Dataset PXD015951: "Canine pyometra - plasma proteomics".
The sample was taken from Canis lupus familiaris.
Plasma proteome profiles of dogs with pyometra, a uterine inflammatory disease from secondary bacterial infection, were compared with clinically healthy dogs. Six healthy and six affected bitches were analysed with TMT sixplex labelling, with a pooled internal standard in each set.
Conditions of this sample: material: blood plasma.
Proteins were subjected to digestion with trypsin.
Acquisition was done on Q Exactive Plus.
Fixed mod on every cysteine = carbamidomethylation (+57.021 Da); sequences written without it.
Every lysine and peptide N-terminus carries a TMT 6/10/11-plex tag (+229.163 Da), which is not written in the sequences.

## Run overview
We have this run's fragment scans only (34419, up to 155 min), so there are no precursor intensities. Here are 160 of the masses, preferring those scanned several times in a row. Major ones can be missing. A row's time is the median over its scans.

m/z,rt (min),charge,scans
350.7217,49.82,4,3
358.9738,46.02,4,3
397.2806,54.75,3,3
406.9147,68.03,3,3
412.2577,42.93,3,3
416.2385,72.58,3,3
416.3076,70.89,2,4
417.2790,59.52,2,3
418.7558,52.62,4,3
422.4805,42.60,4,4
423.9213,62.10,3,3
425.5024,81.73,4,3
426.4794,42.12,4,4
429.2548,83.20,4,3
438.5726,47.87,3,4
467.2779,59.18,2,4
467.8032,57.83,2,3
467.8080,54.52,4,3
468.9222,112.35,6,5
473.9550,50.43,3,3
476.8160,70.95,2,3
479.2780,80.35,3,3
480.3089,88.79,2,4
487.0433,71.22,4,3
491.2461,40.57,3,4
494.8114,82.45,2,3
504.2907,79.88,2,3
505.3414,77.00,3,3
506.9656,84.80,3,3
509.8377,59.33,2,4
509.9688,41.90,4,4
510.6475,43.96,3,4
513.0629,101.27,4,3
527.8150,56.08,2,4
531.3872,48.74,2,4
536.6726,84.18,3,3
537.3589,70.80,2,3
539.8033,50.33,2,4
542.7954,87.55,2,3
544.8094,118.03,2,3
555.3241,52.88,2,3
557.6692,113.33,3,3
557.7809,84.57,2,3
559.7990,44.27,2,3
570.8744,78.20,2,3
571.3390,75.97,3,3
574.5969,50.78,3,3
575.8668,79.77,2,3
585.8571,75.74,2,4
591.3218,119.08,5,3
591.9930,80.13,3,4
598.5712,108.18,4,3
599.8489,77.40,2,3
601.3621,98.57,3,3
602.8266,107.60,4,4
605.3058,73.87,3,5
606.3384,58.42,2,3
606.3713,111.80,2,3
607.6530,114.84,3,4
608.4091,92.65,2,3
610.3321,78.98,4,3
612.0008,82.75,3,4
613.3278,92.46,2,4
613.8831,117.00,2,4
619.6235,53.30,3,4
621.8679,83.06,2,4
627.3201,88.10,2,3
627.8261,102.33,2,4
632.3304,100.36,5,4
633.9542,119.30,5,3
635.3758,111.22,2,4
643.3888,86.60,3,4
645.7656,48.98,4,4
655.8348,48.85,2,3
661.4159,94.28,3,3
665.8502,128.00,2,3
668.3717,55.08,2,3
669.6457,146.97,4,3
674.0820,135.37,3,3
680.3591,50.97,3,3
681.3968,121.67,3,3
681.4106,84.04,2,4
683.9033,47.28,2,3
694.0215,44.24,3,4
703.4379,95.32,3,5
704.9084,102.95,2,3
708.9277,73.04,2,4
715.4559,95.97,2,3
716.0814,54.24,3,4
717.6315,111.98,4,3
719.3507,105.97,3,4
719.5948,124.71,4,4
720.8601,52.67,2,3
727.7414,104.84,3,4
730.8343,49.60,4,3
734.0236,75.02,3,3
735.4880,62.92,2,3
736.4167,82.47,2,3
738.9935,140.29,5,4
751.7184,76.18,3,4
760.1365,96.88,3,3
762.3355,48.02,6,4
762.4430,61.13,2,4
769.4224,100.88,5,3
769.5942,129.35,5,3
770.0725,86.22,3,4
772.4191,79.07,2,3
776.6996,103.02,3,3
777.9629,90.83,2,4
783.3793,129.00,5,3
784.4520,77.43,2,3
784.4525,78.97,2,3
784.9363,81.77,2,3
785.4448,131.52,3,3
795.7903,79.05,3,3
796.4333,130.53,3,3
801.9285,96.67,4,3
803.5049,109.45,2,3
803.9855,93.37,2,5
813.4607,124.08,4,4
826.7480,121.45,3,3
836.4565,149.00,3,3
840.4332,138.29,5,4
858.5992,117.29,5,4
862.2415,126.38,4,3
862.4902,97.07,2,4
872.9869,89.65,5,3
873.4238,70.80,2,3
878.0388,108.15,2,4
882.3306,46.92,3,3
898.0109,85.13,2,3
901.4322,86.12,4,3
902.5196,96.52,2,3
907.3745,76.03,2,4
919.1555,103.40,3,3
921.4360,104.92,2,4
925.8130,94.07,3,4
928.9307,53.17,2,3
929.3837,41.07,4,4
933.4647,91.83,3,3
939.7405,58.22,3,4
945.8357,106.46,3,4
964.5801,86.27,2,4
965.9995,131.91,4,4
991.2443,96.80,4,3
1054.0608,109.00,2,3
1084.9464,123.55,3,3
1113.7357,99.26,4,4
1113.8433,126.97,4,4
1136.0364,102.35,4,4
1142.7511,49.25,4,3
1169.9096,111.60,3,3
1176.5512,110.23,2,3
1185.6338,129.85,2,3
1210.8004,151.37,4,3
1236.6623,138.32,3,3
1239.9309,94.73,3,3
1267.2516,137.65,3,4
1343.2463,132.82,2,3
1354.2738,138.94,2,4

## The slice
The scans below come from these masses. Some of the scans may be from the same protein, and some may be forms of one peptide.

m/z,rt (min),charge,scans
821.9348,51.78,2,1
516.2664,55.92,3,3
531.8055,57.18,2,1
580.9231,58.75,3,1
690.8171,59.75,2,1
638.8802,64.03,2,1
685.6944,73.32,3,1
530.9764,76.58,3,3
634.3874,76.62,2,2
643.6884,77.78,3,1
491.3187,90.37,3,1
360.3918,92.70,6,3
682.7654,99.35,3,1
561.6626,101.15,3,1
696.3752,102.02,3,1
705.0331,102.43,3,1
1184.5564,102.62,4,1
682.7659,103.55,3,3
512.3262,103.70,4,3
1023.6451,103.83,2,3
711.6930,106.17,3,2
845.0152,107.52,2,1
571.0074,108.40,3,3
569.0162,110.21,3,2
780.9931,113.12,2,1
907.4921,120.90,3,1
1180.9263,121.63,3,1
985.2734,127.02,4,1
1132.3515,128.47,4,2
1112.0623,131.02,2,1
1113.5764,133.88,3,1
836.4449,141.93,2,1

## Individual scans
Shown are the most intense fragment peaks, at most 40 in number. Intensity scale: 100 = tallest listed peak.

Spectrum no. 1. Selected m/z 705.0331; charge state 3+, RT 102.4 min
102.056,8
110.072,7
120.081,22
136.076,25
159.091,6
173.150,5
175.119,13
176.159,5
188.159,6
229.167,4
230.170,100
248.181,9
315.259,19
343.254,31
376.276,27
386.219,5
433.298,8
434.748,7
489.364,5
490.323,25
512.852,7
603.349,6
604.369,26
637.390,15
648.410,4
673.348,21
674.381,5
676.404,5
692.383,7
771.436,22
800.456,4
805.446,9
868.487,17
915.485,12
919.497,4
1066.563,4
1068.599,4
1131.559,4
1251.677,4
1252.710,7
Ranked matches:
1. IFFYDSENPPASEVIR (0.99)
Explained peaks:
175.12 → y1
603.35 → y5
674.38 → y6
771.44 → y7
386.22 → y7++
868.49 → y8
434.75 → y8++
343.25 → b1
490.32 → b2
637.39 → b3
800.46 → b4
915.49 → b5
1131.56 → b7
315.26 → a1
102.06 → Imm-E
120.08 → Imm-F
136.08 → Imm-Y
230.17 → cleaved tag
Probably co-isolated: LFWEPMK (2+), giving y1 376.28, y3 604.37, b3 676.40, b4 805.45, y5 919.50, y6 1066.56

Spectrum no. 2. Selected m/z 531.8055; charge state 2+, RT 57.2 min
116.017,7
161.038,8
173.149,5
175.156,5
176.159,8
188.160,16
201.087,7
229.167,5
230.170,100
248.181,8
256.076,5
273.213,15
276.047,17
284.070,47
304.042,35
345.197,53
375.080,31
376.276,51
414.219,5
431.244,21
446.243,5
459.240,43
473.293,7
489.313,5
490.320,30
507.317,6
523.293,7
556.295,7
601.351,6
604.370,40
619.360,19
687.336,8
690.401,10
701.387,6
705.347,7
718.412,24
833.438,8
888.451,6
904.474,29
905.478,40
Ranked matches: unidentified

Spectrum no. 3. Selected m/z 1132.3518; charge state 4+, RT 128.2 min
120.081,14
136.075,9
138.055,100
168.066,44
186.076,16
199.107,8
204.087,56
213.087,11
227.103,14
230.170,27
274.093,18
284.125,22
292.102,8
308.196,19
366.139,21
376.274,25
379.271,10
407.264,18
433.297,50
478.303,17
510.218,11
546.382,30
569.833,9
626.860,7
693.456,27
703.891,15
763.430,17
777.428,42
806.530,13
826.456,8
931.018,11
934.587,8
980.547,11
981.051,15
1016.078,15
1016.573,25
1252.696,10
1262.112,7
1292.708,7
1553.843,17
Ranked matches: unknown

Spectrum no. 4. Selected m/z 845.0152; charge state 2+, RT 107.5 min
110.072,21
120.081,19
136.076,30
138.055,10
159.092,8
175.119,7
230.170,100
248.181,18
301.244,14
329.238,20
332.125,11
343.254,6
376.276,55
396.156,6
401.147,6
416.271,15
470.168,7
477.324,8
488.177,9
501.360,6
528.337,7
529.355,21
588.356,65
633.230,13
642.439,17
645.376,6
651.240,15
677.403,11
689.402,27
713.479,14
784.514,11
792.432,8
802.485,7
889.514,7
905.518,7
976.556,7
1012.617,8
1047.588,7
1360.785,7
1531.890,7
Ranked matches:
1. VSLLAAIDEATK (0.99)
Explained peaks:
376.28 → y1
477.32 → y2
677.40 → y4
792.43 → y5
905.52 → y6
976.56 → y7
1047.59 → y8
1360.79 → y11
329.24 → b1
416.27 → b2
529.36 → b3
642.44 → b4
713.48 → b5
784.51 → b6
1012.62 → b8
301.24 → a1
501.36 → a3
230.17 → cleaved tag

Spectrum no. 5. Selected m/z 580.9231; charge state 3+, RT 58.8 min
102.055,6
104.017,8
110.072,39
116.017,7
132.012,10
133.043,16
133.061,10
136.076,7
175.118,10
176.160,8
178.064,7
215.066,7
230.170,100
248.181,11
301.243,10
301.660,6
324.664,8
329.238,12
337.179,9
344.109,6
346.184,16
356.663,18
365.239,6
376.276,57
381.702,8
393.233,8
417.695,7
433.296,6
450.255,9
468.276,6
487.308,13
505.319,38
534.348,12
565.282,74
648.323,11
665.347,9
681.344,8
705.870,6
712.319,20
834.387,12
Ranked matches: unknown

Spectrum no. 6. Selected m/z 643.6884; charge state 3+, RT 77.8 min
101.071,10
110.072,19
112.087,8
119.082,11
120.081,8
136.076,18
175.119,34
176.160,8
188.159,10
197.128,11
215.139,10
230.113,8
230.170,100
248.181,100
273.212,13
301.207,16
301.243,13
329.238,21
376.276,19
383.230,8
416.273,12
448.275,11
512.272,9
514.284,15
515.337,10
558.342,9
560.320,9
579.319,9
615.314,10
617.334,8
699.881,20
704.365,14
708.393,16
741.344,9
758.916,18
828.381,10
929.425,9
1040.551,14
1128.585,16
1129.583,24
Ranked matches:
1. QEPSLSPASVSGSLGQR (0.55)
2. SNFNKHQTTHTR (0.10)
Explained peaks (best match):
175.12 → y1
560.32 → y5
617.33 → y6
704.37 → y7
1040.55 → y11-H2O
1128.59 → y12-NH3
101.07 → Imm-Q
112.09 → Imm-R-NH3
230.17 → cleaved tag

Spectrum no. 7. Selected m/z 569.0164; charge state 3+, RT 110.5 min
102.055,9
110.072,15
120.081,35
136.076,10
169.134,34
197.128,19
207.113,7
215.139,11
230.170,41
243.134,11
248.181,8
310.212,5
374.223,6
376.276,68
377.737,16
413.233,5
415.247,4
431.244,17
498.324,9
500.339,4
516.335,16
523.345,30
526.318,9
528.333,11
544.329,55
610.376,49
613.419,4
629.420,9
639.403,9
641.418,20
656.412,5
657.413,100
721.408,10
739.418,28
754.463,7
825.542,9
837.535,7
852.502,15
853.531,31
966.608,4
Ranked matches: unidentified

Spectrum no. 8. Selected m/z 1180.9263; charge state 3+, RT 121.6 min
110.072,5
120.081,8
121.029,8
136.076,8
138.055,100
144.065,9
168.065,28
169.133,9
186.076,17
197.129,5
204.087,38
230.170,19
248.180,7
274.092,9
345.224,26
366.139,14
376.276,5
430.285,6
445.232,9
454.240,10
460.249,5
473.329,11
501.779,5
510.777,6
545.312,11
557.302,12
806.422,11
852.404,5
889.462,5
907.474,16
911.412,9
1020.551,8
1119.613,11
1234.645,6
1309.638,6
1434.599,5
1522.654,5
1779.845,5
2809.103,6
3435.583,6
Ranked matches:
1. SLDFNTLVDNISVDPVTGDLWVGCHPN(deam)GIR (0.90)
Explained peaks:
345.22 → y3
460.25 → y4
557.30 → y5
911.41 → y8
1309.64 → y11
430.29 → b2
545.31 → b3
806.42 → b5
907.47 → b6
1020.55 → b7
1119.61 → b8
1234.65 → b9
889.46 → b6-H2O
110.07 → Imm-H
120.08 → Imm-F
230.17 → cleaved tag

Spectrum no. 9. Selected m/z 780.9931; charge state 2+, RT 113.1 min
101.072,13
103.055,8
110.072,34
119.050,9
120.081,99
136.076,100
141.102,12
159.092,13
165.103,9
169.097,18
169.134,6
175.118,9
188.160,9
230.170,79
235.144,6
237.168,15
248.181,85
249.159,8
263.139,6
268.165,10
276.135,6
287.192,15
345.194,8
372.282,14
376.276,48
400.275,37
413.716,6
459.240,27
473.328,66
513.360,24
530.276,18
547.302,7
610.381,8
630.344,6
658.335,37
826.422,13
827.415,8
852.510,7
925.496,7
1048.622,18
Ranked matches:
1. GLLPVLESFK (0.99)
Explained peaks:
376.28 → y1
610.38 → y3
852.51 → y5
1048.62 → y7
287.19 → b1
400.28 → b2
513.36 → b3
372.28 → a2
120.08 → Imm-F
230.17 → cleaved tag

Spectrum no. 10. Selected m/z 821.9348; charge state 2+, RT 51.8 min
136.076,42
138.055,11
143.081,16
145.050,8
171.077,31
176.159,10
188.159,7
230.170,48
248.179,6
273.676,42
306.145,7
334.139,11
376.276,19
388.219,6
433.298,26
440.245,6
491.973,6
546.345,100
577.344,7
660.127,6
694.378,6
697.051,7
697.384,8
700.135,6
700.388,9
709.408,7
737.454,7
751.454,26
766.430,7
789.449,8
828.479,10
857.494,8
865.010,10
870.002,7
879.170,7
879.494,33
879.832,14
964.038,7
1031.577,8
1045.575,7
Ranked matches: not identified

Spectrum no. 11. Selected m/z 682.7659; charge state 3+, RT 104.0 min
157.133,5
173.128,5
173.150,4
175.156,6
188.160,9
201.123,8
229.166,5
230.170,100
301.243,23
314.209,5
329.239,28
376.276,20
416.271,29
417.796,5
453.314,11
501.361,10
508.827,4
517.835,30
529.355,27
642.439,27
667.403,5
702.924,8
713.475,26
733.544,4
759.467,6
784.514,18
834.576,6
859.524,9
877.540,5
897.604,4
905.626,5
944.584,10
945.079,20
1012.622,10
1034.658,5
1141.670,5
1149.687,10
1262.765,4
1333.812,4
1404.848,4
Against scan 4, this peptide measures about 357.26 Da heavier. Shared peaks include scan 4's b1, b2, b3, b4, b5, b6, b8 and y1. Moved by the same mass: that scan's y2 to 834.58 (y3 here), y4 to 1034.66 (y5 here), y5 to 1149.69 (y6 here), y6 to 1262.77 (y7 here), y7 to 1333.81 (y8 here).
Ranked matches:
1. VSLLAAIDEATKK (0.99)
Explained peaks:
376.28 → y1
834.58 → y3
417.80 → y3++
905.63 → y4
453.31 → y4++
1034.66 → y5
517.84 → y5++
1149.69 → y6
1262.77 → y7
1333.81 → y8
667.40 → y8++
1404.85 → y9
702.92 → y9++
759.47 → y10++
859.52 → y12++
329.24 → b1
416.27 → b2
529.36 → b3
642.44 → b4
713.48 → b5
784.51 → b6
897.60 → b7
1012.62 → b8
1141.67 → b9
508.83 → y5-H2O++
301.24 → a1
501.36 → a3
173.13 → int. SL-CO
201.12 → int. SL
314.21 → int. SLL
230.17 → cleaved tag

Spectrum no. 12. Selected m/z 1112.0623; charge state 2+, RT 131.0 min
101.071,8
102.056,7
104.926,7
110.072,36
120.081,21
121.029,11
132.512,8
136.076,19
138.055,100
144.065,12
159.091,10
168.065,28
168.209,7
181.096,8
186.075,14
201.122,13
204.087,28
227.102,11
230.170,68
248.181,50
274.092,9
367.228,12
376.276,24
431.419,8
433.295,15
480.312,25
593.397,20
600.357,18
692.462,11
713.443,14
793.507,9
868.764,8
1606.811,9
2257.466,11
Ranked matches: unknown

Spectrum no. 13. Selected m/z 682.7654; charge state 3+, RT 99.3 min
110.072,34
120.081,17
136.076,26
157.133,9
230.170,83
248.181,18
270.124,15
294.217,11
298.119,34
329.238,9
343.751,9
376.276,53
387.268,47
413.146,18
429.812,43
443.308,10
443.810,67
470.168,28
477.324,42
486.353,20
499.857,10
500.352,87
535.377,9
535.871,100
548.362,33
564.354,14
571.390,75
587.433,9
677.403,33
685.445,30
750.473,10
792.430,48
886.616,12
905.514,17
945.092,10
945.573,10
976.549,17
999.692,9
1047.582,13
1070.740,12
Against scan 4, this peptide measures about 357.26 Da heavier. Shared peaks include that scan's y1, y2, y4, y5, y6, y7 and y8. Shifted by that mass: scan 4's b3 to 886.62 (b4 here), b4 to 999.69 (b5 here), b5 to 1070.74 (b6 here).
Ranked matches:
1. KVSLLAAIDEATK (0.99)
Explained peaks:
376.28 → y1
477.32 → y2
548.36 → y3
677.40 → y4
792.43 → y5
905.51 → y6
976.55 → y7
1047.58 → y8
587.43 → b1
294.22 → b1++
343.75 → b2++
387.27 → b3++
886.62 → b4
443.81 → b4++
999.69 → b5
500.35 → b5++
1070.74 → b6
535.87 → b6++
571.39 → b7++
685.45 → b9++
230.17 → cleaved tag

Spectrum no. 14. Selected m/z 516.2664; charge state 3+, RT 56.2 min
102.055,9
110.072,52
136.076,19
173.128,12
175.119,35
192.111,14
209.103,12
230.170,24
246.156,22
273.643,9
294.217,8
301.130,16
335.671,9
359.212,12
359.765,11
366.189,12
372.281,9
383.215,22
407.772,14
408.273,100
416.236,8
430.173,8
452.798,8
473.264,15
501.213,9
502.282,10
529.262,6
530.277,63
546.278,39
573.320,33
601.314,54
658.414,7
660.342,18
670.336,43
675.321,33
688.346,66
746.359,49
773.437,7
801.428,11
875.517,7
Ranked matches:
1. EGGGASLAEYHAR (0.99)
Explained peaks:
175.12 → y1
246.16 → y2
383.22 → y3
192.11 → y3++
546.28 → y4
273.64 → y4++
675.32 → y5
746.36 → y6
359.21 → b1
416.24 → b2
530.28 → b4
601.31 → b5
688.35 → b6
801.43 → b7
366.19 → y3-NH3
670.34 → b6-H2O
502.28 → a4
573.32 → a5
773.44 → a7
209.10 → int. HA
301.13 → int. YH
430.17 → int. EYH
501.21 → int. AEYH
102.06 → Imm-E
110.07 → Imm-H
136.08 → Imm-Y
230.17 → cleaved tag

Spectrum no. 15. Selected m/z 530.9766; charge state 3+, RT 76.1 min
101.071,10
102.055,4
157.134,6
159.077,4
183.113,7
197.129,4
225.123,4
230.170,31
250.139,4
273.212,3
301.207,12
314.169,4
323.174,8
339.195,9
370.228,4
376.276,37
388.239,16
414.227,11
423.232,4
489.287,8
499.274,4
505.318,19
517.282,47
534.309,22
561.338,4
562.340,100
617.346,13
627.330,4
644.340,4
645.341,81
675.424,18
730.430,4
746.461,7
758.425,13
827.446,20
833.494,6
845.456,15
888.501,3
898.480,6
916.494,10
Ranked matches:
1. ASEQLSALGEK (0.99)
Explained peaks:
376.28 → y1
505.32 → y2
562.34 → y3
675.42 → y4
746.46 → y5
833.49 → y6
301.21 → b1
388.24 → b2
517.28 → b3
645.34 → b4
758.43 → b5
845.46 → b6
916.49 → b7
370.23 → b2-H2O
499.27 → b3-H2O
627.33 → b4-H2O
827.45 → b6-H2O
898.48 → b7-H2O
273.21 → a1
489.29 → a3
617.35 → a4
730.43 → a5
888.50 → a7
159.08 → int. SA
101.07 → Imm-Q
102.06 → Imm-E
230.17 → cleaved tag

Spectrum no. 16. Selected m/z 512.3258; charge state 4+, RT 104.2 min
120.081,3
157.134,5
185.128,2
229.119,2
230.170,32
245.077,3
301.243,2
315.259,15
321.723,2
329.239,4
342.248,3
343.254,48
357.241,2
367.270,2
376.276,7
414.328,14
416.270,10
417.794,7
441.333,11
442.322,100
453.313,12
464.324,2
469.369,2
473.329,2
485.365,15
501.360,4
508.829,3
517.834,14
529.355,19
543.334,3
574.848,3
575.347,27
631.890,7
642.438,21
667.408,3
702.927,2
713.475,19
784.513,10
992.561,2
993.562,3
The same neutral mass as scan 11, at another charge and at about the same time. The peaks in common include scan 11's b5, b6, y1, y3++, y4++, y5++, y8++ and y9++.
Ranked matches:
1. VSLLAAIDEATKK (0.99)
Explained peaks:
376.28 → y1
367.27 → y2++
417.79 → y3++
453.31 → y4++
517.83 → y5++
575.35 → y6++
631.89 → y7++
667.41 → y8++
702.93 → y9++
329.24 → b1
416.27 → b2
529.36 → b3
642.44 → b4
713.48 → b5
784.51 → b6
508.83 → y5-H2O++
301.24 → a1
501.36 → a3
230.17 → cleaved tag

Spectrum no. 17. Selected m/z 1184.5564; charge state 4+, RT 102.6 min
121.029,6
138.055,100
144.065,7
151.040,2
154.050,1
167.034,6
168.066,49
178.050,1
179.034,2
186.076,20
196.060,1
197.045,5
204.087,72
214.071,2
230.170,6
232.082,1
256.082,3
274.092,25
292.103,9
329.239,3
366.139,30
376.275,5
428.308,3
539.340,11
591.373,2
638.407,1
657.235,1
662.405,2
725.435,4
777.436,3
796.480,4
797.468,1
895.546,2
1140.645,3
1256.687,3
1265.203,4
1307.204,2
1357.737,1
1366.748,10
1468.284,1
Ranked matches:
1. VVYADN(HexNAc4Hex5NeuAc2)GTVLQGSTVASVYK at M+1 (0.90)
Explained peaks:
376.28 → y1
539.34 → y2
638.41 → y3
725.44 → y4
796.48 → y5
895.55 → y6
1140.65 → y9
329.24 → b1
428.31 → b2
591.37 → b3
662.41 → b4
777.44 → b5
138.06 → HexNAc fragment
144.07 → HexNAc fragment
168.07 → HexNAc-2H2O
186.08 → HexNAc-H2O
204.09 → HexNAc
274.09 → NeuAc-H2O
292.10 → NeuAc
366.14 → HexHexNAc
657.24 → HexHexNAcNeuAc
1265.20 → Y0++
1366.75 → Y1++
1468.28 → Y2++
230.17 → cleaved tag

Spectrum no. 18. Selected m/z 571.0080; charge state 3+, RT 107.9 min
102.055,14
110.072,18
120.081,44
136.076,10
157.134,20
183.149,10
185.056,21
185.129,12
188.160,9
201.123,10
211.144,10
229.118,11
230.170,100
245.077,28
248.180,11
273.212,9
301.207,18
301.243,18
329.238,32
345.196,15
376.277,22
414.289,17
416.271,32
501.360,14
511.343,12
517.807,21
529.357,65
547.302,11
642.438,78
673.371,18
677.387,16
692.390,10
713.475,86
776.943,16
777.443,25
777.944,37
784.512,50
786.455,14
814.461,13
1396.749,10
Compared with scan 4, the neutral mass is about 21.99 Da heavier. The peaks in common include that scan's b1, b2, b3, b4, b5, b6 and y1.
Ranked matches:
1. VSLLAAIDEATK with a sodium ion in place of a proton (+21.982 Da) (unlocalised) (0.90)
Explained peaks:
376.28 → y1
329.24 → b1
416.27 → b2
529.36 → b3
642.44 → b4
713.48 → b5
784.51 → b6
511.34 → b3-H2O
301.24 → a1
501.36 → a3
157.13 → int. LA-CO
185.13 → int. LA
201.12 → int. SL
229.12 → int. ID
230.17 → cleaved tag

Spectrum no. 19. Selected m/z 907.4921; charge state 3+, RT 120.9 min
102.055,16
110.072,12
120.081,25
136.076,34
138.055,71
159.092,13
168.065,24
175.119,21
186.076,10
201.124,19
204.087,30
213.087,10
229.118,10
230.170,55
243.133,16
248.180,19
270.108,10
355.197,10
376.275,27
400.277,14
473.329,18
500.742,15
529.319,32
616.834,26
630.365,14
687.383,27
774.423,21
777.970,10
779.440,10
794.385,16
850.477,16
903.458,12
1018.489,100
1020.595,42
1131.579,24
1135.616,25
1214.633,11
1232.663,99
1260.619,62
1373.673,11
Ranked matches:
1. GIETGSEDLEILPN(deam)GLAFISSGLR at M+2 (0.90)
Explained peaks:
175.12 → y1
779.44 → y7
850.48 → y8
1020.60 → y10
1135.62 → y11
1232.66 → y12
616.83 → y12++
400.28 → b2
529.32 → b3
630.37 → b4
687.38 → b5
774.42 → b6
903.46 → b7
1018.49 → b8
1131.58 → b9
1260.62 → b10
1214.63 → y12-H2O
201.12 → int. IS
213.09 → int. PN(deam)
229.12 → int. DL
243.13 → int. IE
270.11 → int. PN(deam)G
102.06 → Imm-E
120.08 → Imm-F
230.17 → cleaved tag

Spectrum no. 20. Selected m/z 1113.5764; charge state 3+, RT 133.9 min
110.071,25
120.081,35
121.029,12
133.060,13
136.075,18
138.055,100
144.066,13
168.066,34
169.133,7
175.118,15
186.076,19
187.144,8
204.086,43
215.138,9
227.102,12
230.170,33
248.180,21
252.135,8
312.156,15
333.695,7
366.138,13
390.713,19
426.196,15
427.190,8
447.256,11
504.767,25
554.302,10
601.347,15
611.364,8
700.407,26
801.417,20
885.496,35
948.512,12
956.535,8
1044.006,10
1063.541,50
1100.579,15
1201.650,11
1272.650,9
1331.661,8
Ranked matches:
1. EELVTFDPVDNIVFSMATGSAPMQLQLR at M+1 (0.90)
Explained peaks:
175.12 → y1
885.50 → y7
956.54 → y8
1100.58 → y10
1201.65 → y11
1272.65 → y12
601.35 → b3
700.41 → b4
948.51 → b6
1063.54 → b7
312.16 → int. DPV
426.20 → int. PVDN
447.26 → int. IVFS
120.08 → Imm-F
230.17 → cleaved tag

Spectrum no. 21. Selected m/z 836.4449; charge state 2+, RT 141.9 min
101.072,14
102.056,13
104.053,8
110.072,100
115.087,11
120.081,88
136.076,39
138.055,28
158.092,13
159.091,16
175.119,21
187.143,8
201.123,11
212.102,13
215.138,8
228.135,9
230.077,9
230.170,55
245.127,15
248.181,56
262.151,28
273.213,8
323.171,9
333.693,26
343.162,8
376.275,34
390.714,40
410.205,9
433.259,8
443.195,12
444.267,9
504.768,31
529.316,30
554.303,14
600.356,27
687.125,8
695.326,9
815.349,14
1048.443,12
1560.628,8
Ranked matches: unidentified

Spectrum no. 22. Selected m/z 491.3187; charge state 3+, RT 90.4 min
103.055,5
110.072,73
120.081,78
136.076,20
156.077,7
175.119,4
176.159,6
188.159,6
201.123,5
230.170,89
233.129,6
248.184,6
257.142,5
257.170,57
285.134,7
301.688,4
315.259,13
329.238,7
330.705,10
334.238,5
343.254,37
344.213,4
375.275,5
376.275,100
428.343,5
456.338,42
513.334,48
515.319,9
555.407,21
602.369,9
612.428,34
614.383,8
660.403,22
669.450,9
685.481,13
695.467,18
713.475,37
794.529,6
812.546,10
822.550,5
Ranked matches:
1. LLVGTVFHK (0.99)
Explained peaks:
376.28 → y1
513.33 → y2
257.17 → y2++
660.40 → y3
330.71 → y3++
343.25 → b1
456.34 → b2
555.41 → b3
612.43 → b4
713.48 → b5
812.55 → b6
695.47 → b5-H2O
794.53 → b6-H2O
315.26 → a1
428.34 → a2
685.48 → a5
201.12 → int. TV
257.14 → int. FH-CO
285.13 → int. FH
110.07 → Imm-H
120.08 → Imm-F
230.17 → cleaved tag

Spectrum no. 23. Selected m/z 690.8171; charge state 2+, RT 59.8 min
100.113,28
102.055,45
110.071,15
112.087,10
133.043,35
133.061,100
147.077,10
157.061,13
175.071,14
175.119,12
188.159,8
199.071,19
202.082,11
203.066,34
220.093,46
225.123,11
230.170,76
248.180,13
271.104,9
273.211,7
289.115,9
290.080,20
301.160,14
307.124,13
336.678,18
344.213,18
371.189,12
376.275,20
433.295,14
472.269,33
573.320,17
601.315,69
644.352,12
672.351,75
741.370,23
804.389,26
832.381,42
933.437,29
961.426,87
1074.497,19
Ranked matches:
1. NQEACELSSN (0.99)
Explained peaks:
133.06 → y1
220.09 → y2
307.12 → y3
344.21 → b1
472.27 → b2
601.32 → b3
672.35 → b4
832.38 → b5
961.43 → b6
202.08 → y2-H2O
203.07 → y2-NH3
289.12 → y3-H2O
573.32 → a3
644.35 → a4
804.39 → a5
147.08 → int. SS-CO
157.06 → int. SS-H2O
175.07 → int. SS
290.08 → int. CE
102.06 → Imm-E
133.04 → Imm-C(cam)
230.17 → cleaved tag

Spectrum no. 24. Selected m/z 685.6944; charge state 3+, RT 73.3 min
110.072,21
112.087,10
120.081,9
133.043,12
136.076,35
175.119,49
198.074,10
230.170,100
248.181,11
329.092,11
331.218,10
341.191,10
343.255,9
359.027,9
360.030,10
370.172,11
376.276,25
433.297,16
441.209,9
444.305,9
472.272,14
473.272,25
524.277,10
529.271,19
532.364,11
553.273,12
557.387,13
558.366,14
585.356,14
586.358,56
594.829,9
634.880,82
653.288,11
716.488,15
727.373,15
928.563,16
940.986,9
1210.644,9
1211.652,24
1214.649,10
Ranked matches:
1. TIIYYDSSRPSGVPDR (0.90)
Explained peaks:
175.12 → y1
727.37 → y7
529.27 → y10++
331.22 → b1
444.31 → b2
557.39 → b3
940.99 → b15++
370.17 → y3-NH3
341.19 → int. SRP
112.09 → Imm-R-NH3
136.08 → Imm-Y
230.17 → cleaved tag

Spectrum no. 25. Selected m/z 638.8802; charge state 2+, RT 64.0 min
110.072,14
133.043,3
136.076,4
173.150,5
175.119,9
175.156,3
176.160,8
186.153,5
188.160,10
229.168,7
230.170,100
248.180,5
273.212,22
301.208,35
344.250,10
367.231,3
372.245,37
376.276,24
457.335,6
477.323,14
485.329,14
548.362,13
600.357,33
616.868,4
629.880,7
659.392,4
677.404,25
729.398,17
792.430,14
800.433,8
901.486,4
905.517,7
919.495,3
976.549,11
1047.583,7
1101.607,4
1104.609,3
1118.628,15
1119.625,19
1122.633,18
Against scan 4, this peptide measures about 412.27 Da lighter. The peaks in common include scan 4's y1, y2, y4, y5, y6 and y7. Moved by the same mass: scan 4's b5 to 301.21 (b1 here), b6 to 372.25 (b2 here), b8 to 600.36 (b4 here).
Ranked matches:
1. AAIDEATK (0.99)
Explained peaks:
376.28 → y1
477.32 → y2
548.36 → y3
677.40 → y4
792.43 → y5
905.52 → y6
976.55 → y7
301.21 → b1
372.25 → b2
485.33 → b3
600.36 → b4
729.40 → b5
800.43 → b6
901.49 → b7
659.39 → y4-H2O
273.21 → a1
344.25 → a2
457.34 → a3
629.88 → prec-H2O++
230.17 → cleaved tag

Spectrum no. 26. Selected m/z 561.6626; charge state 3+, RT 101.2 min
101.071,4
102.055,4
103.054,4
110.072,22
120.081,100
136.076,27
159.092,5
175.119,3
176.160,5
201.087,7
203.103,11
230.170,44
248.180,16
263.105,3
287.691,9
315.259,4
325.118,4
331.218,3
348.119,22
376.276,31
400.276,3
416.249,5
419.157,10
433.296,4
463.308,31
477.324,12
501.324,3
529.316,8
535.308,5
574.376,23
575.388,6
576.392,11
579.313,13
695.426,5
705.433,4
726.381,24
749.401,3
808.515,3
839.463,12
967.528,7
Ranked matches:
1. WYFIAGAAPTK (0.99)
Explained peaks:
376.28 → y1
477.32 → y2
574.38 → y3
287.69 → y3++
416.25 → b1
579.31 → b2
726.38 → b3
839.46 → b4
967.53 → b6
120.08 → Imm-F
136.08 → Imm-Y
159.09 → Imm-W
230.17 → cleaved tag

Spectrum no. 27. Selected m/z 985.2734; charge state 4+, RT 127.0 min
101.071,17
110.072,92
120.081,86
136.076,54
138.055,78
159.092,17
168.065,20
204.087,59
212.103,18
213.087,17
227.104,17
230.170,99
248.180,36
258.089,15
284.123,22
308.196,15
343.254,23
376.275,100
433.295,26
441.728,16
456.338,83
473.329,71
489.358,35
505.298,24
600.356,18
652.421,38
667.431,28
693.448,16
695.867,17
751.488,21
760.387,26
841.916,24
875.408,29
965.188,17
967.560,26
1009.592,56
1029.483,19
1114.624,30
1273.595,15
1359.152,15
Ranked matches:
1. LLPNLNDIVAVGPEHFYATNDHYFTDVYLK at M+1 (0.85)
Explained peaks:
376.28 → y1
489.36 → y2
652.42 → y3
751.49 → y4
967.56 → y6
1114.62 → y7
1273.60 → y19++
343.25 → b1
456.34 → b2
667.43 → b4
1009.59 → b7
212.10 → int. PN
227.10 → int. PE
284.12 → int. GPE
110.07 → Imm-H
120.08 → Imm-F
136.08 → Imm-Y
230.17 → cleaved tag

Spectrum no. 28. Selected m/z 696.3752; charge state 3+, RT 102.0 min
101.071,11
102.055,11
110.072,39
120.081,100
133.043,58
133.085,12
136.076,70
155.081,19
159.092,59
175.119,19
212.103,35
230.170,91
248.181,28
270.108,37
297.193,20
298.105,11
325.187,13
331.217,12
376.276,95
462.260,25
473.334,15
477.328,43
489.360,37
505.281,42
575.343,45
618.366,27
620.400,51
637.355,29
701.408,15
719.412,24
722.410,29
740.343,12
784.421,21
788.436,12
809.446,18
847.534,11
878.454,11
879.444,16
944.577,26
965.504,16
Ranked matches:
1. TMLFSSSCPGGIMLK (0.99)
Explained peaks:
376.28 → y1
489.36 → y2
620.40 → y3
847.53 → y6
944.58 → y7
331.22 → b1
462.26 → b2
575.34 → b3
722.41 → b4
809.45 → b5
878.45 → b6-H2O
965.50 → b7-H2O
212.10 → int. PGG
325.19 → int. PGGI
120.08 → Imm-F
133.04 → Imm-C(cam)
230.17 → cleaved tag
Probably co-isolated: SSTLTCLDDTWNYSEFCTK (4+), giving b3 505.28, b4 618.37, y3 637.36, b5 719.41, y4 784.42, b6 879.44

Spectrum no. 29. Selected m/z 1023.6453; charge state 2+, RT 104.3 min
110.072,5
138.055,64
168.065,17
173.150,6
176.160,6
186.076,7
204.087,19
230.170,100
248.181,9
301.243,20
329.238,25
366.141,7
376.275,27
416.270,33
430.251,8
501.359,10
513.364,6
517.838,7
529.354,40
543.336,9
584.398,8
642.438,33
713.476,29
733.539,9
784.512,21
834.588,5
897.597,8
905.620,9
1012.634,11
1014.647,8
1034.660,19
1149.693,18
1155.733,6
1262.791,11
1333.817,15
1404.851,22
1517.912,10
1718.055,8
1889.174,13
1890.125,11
Same neutral mass as scan 11, at another charge and at about the same time. The peaks in common include scan 11's y1, y3, y4, y5, y6, y7, y8 and y9.
Ranked matches:
1. VSLLAAIDEATKK (0.99)
Explained peaks:
376.28 → y1
733.54 → y2
834.59 → y3
905.62 → y4
1034.66 → y5
1149.69 → y6
1262.79 → y7
1333.82 → y8
1404.85 → y9
1517.91 → y10
1718.06 → y12
329.24 → b1
416.27 → b2
529.35 → b3
642.44 → b4
713.48 → b5
784.51 → b6
897.60 → b7
1012.63 → b8
301.24 → a1
501.36 → a3
1014.65 → prec-H2O++
230.17 → cleaved tag

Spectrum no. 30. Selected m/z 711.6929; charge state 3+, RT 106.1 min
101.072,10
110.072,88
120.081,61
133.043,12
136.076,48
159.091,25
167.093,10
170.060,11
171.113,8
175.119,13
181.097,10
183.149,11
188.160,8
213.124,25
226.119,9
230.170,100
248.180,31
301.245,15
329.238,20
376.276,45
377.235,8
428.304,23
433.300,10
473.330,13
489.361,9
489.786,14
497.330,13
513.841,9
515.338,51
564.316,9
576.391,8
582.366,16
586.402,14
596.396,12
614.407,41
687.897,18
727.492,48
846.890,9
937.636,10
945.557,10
Ranked matches: no reliable match

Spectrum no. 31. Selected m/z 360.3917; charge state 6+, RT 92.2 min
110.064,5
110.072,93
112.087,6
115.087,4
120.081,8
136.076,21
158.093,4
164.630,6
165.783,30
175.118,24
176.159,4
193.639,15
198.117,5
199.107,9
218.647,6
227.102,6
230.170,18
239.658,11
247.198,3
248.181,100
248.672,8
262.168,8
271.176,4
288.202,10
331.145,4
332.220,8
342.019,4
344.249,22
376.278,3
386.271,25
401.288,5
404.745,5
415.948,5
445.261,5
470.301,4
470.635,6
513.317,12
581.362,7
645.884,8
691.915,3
Ranked matches: no confident match

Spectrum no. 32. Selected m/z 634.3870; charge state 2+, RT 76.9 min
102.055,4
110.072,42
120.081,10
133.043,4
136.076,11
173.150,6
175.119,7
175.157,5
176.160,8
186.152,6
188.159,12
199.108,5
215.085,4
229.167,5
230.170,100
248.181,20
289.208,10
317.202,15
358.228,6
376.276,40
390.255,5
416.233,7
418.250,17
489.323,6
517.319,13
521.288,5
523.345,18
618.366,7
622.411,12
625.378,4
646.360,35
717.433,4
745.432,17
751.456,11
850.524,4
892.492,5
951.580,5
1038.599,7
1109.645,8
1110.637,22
Ranked matches:
1. STVEVFK (0.99)
Explained peaks:
376.28 → y1
523.35 → y2
622.41 → y3
751.46 → y4
850.52 → y5
951.58 → y6
317.20 → b1
418.25 → b2
517.32 → b3
646.36 → b4
745.43 → b5
892.49 → b6
289.21 → a1
390.26 → a2
489.32 → a3
618.37 → a4
717.43 → a5
625.38 → prec-H2O++
102.06 → Imm-E
120.08 → Imm-F
230.17 → cleaved tag

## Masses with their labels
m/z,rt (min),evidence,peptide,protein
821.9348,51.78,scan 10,not assigned,-
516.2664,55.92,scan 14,EGGGASLAEYHAR,APOA1
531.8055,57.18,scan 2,not assigned,-
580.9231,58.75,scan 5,not assigned,-
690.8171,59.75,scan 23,NQEACELSSN,APOM
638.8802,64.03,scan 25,AAIDEATK,APOA1
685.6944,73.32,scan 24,TIIYYDSSRPSGVPDR,Ig-like domain-containing protein (A0A8C0Z0C7)
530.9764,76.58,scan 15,ASEQLSALGEK,APOA1
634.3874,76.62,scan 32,STVEVFK,PON1
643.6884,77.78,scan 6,QEPSLSPASVSGSLGQR (uncertain),"Ig-like domain-containing protein (A0A8C0Z0C7), if the peptide is right"
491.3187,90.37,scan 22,LLVGTVFHK,PON1
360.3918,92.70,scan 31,not assigned,-
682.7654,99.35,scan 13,KVSLLAAIDEATK,APOA1
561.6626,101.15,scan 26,WYFIAGAAPTK,APOM
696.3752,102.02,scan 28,TMLFSSSCPGGIMLK,APOM
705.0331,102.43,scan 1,IFFYDSENPPASEVIR,PON1
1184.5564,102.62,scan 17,VVYADN(HexNAc4Hex5NeuAc2)GTVLQGSTVASVYK at M+1,PON1
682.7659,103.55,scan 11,VSLLAAIDEATKK,APOA1
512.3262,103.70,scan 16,VSLLAAIDEATKK,APOA1
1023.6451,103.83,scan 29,VSLLAAIDEATKK,APOA1
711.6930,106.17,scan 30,not assigned,-
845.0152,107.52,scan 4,VSLLAAIDEATK,APOA1
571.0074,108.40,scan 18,"VSLLAAIDEATK plus a sodium ion in place of a proton (+21.982 Da), site not determined",APOA1
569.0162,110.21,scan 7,not assigned,-
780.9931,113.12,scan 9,GLLPVLESFK,APOA1
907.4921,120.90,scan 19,GIETGSEDLEILPN(deam)GLAFISSGLR at M+2,PON1
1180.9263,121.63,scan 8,SLDFNTLVDNISVDPVTGDLWVGCHPN(deam)GIR,PON1
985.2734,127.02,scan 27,LLPNLNDIVAVGPEHFYATNDHYFTDVYLK at M+1,PON1
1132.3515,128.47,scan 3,not assigned,-
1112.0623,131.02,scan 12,not assigned,-
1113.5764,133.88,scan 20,EELVTFDPVDNIVFSMATGSAPMQLQLR at M+1,APOM
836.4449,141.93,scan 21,not assigned,-

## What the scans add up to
- Scans 1, 8, 17, 19, 22, 27 and 32: 7 peptides of Paraoxonase (PON1, A0A8C0NUH5). These scans cover residues 47-70, 139-145, 163-192, 261-306, 319-338 and 341-349 of its 355 residues.
- Scans 4, 9, 11, 13, 14, 15, 16, 18, 25 and 29: 7 peptides of Apolipoprotein A-I (APOA1, P02648). These scans cover residues 206-229 and 240-262 of its 266 residues.
- Scans 20, 23, 26 and 28: 4 peptides of Apolipoprotein M (APOM, A0A8C0MAQ8). These scans cover residues 47-85, 121-135 and 179-188 of its 188 residues.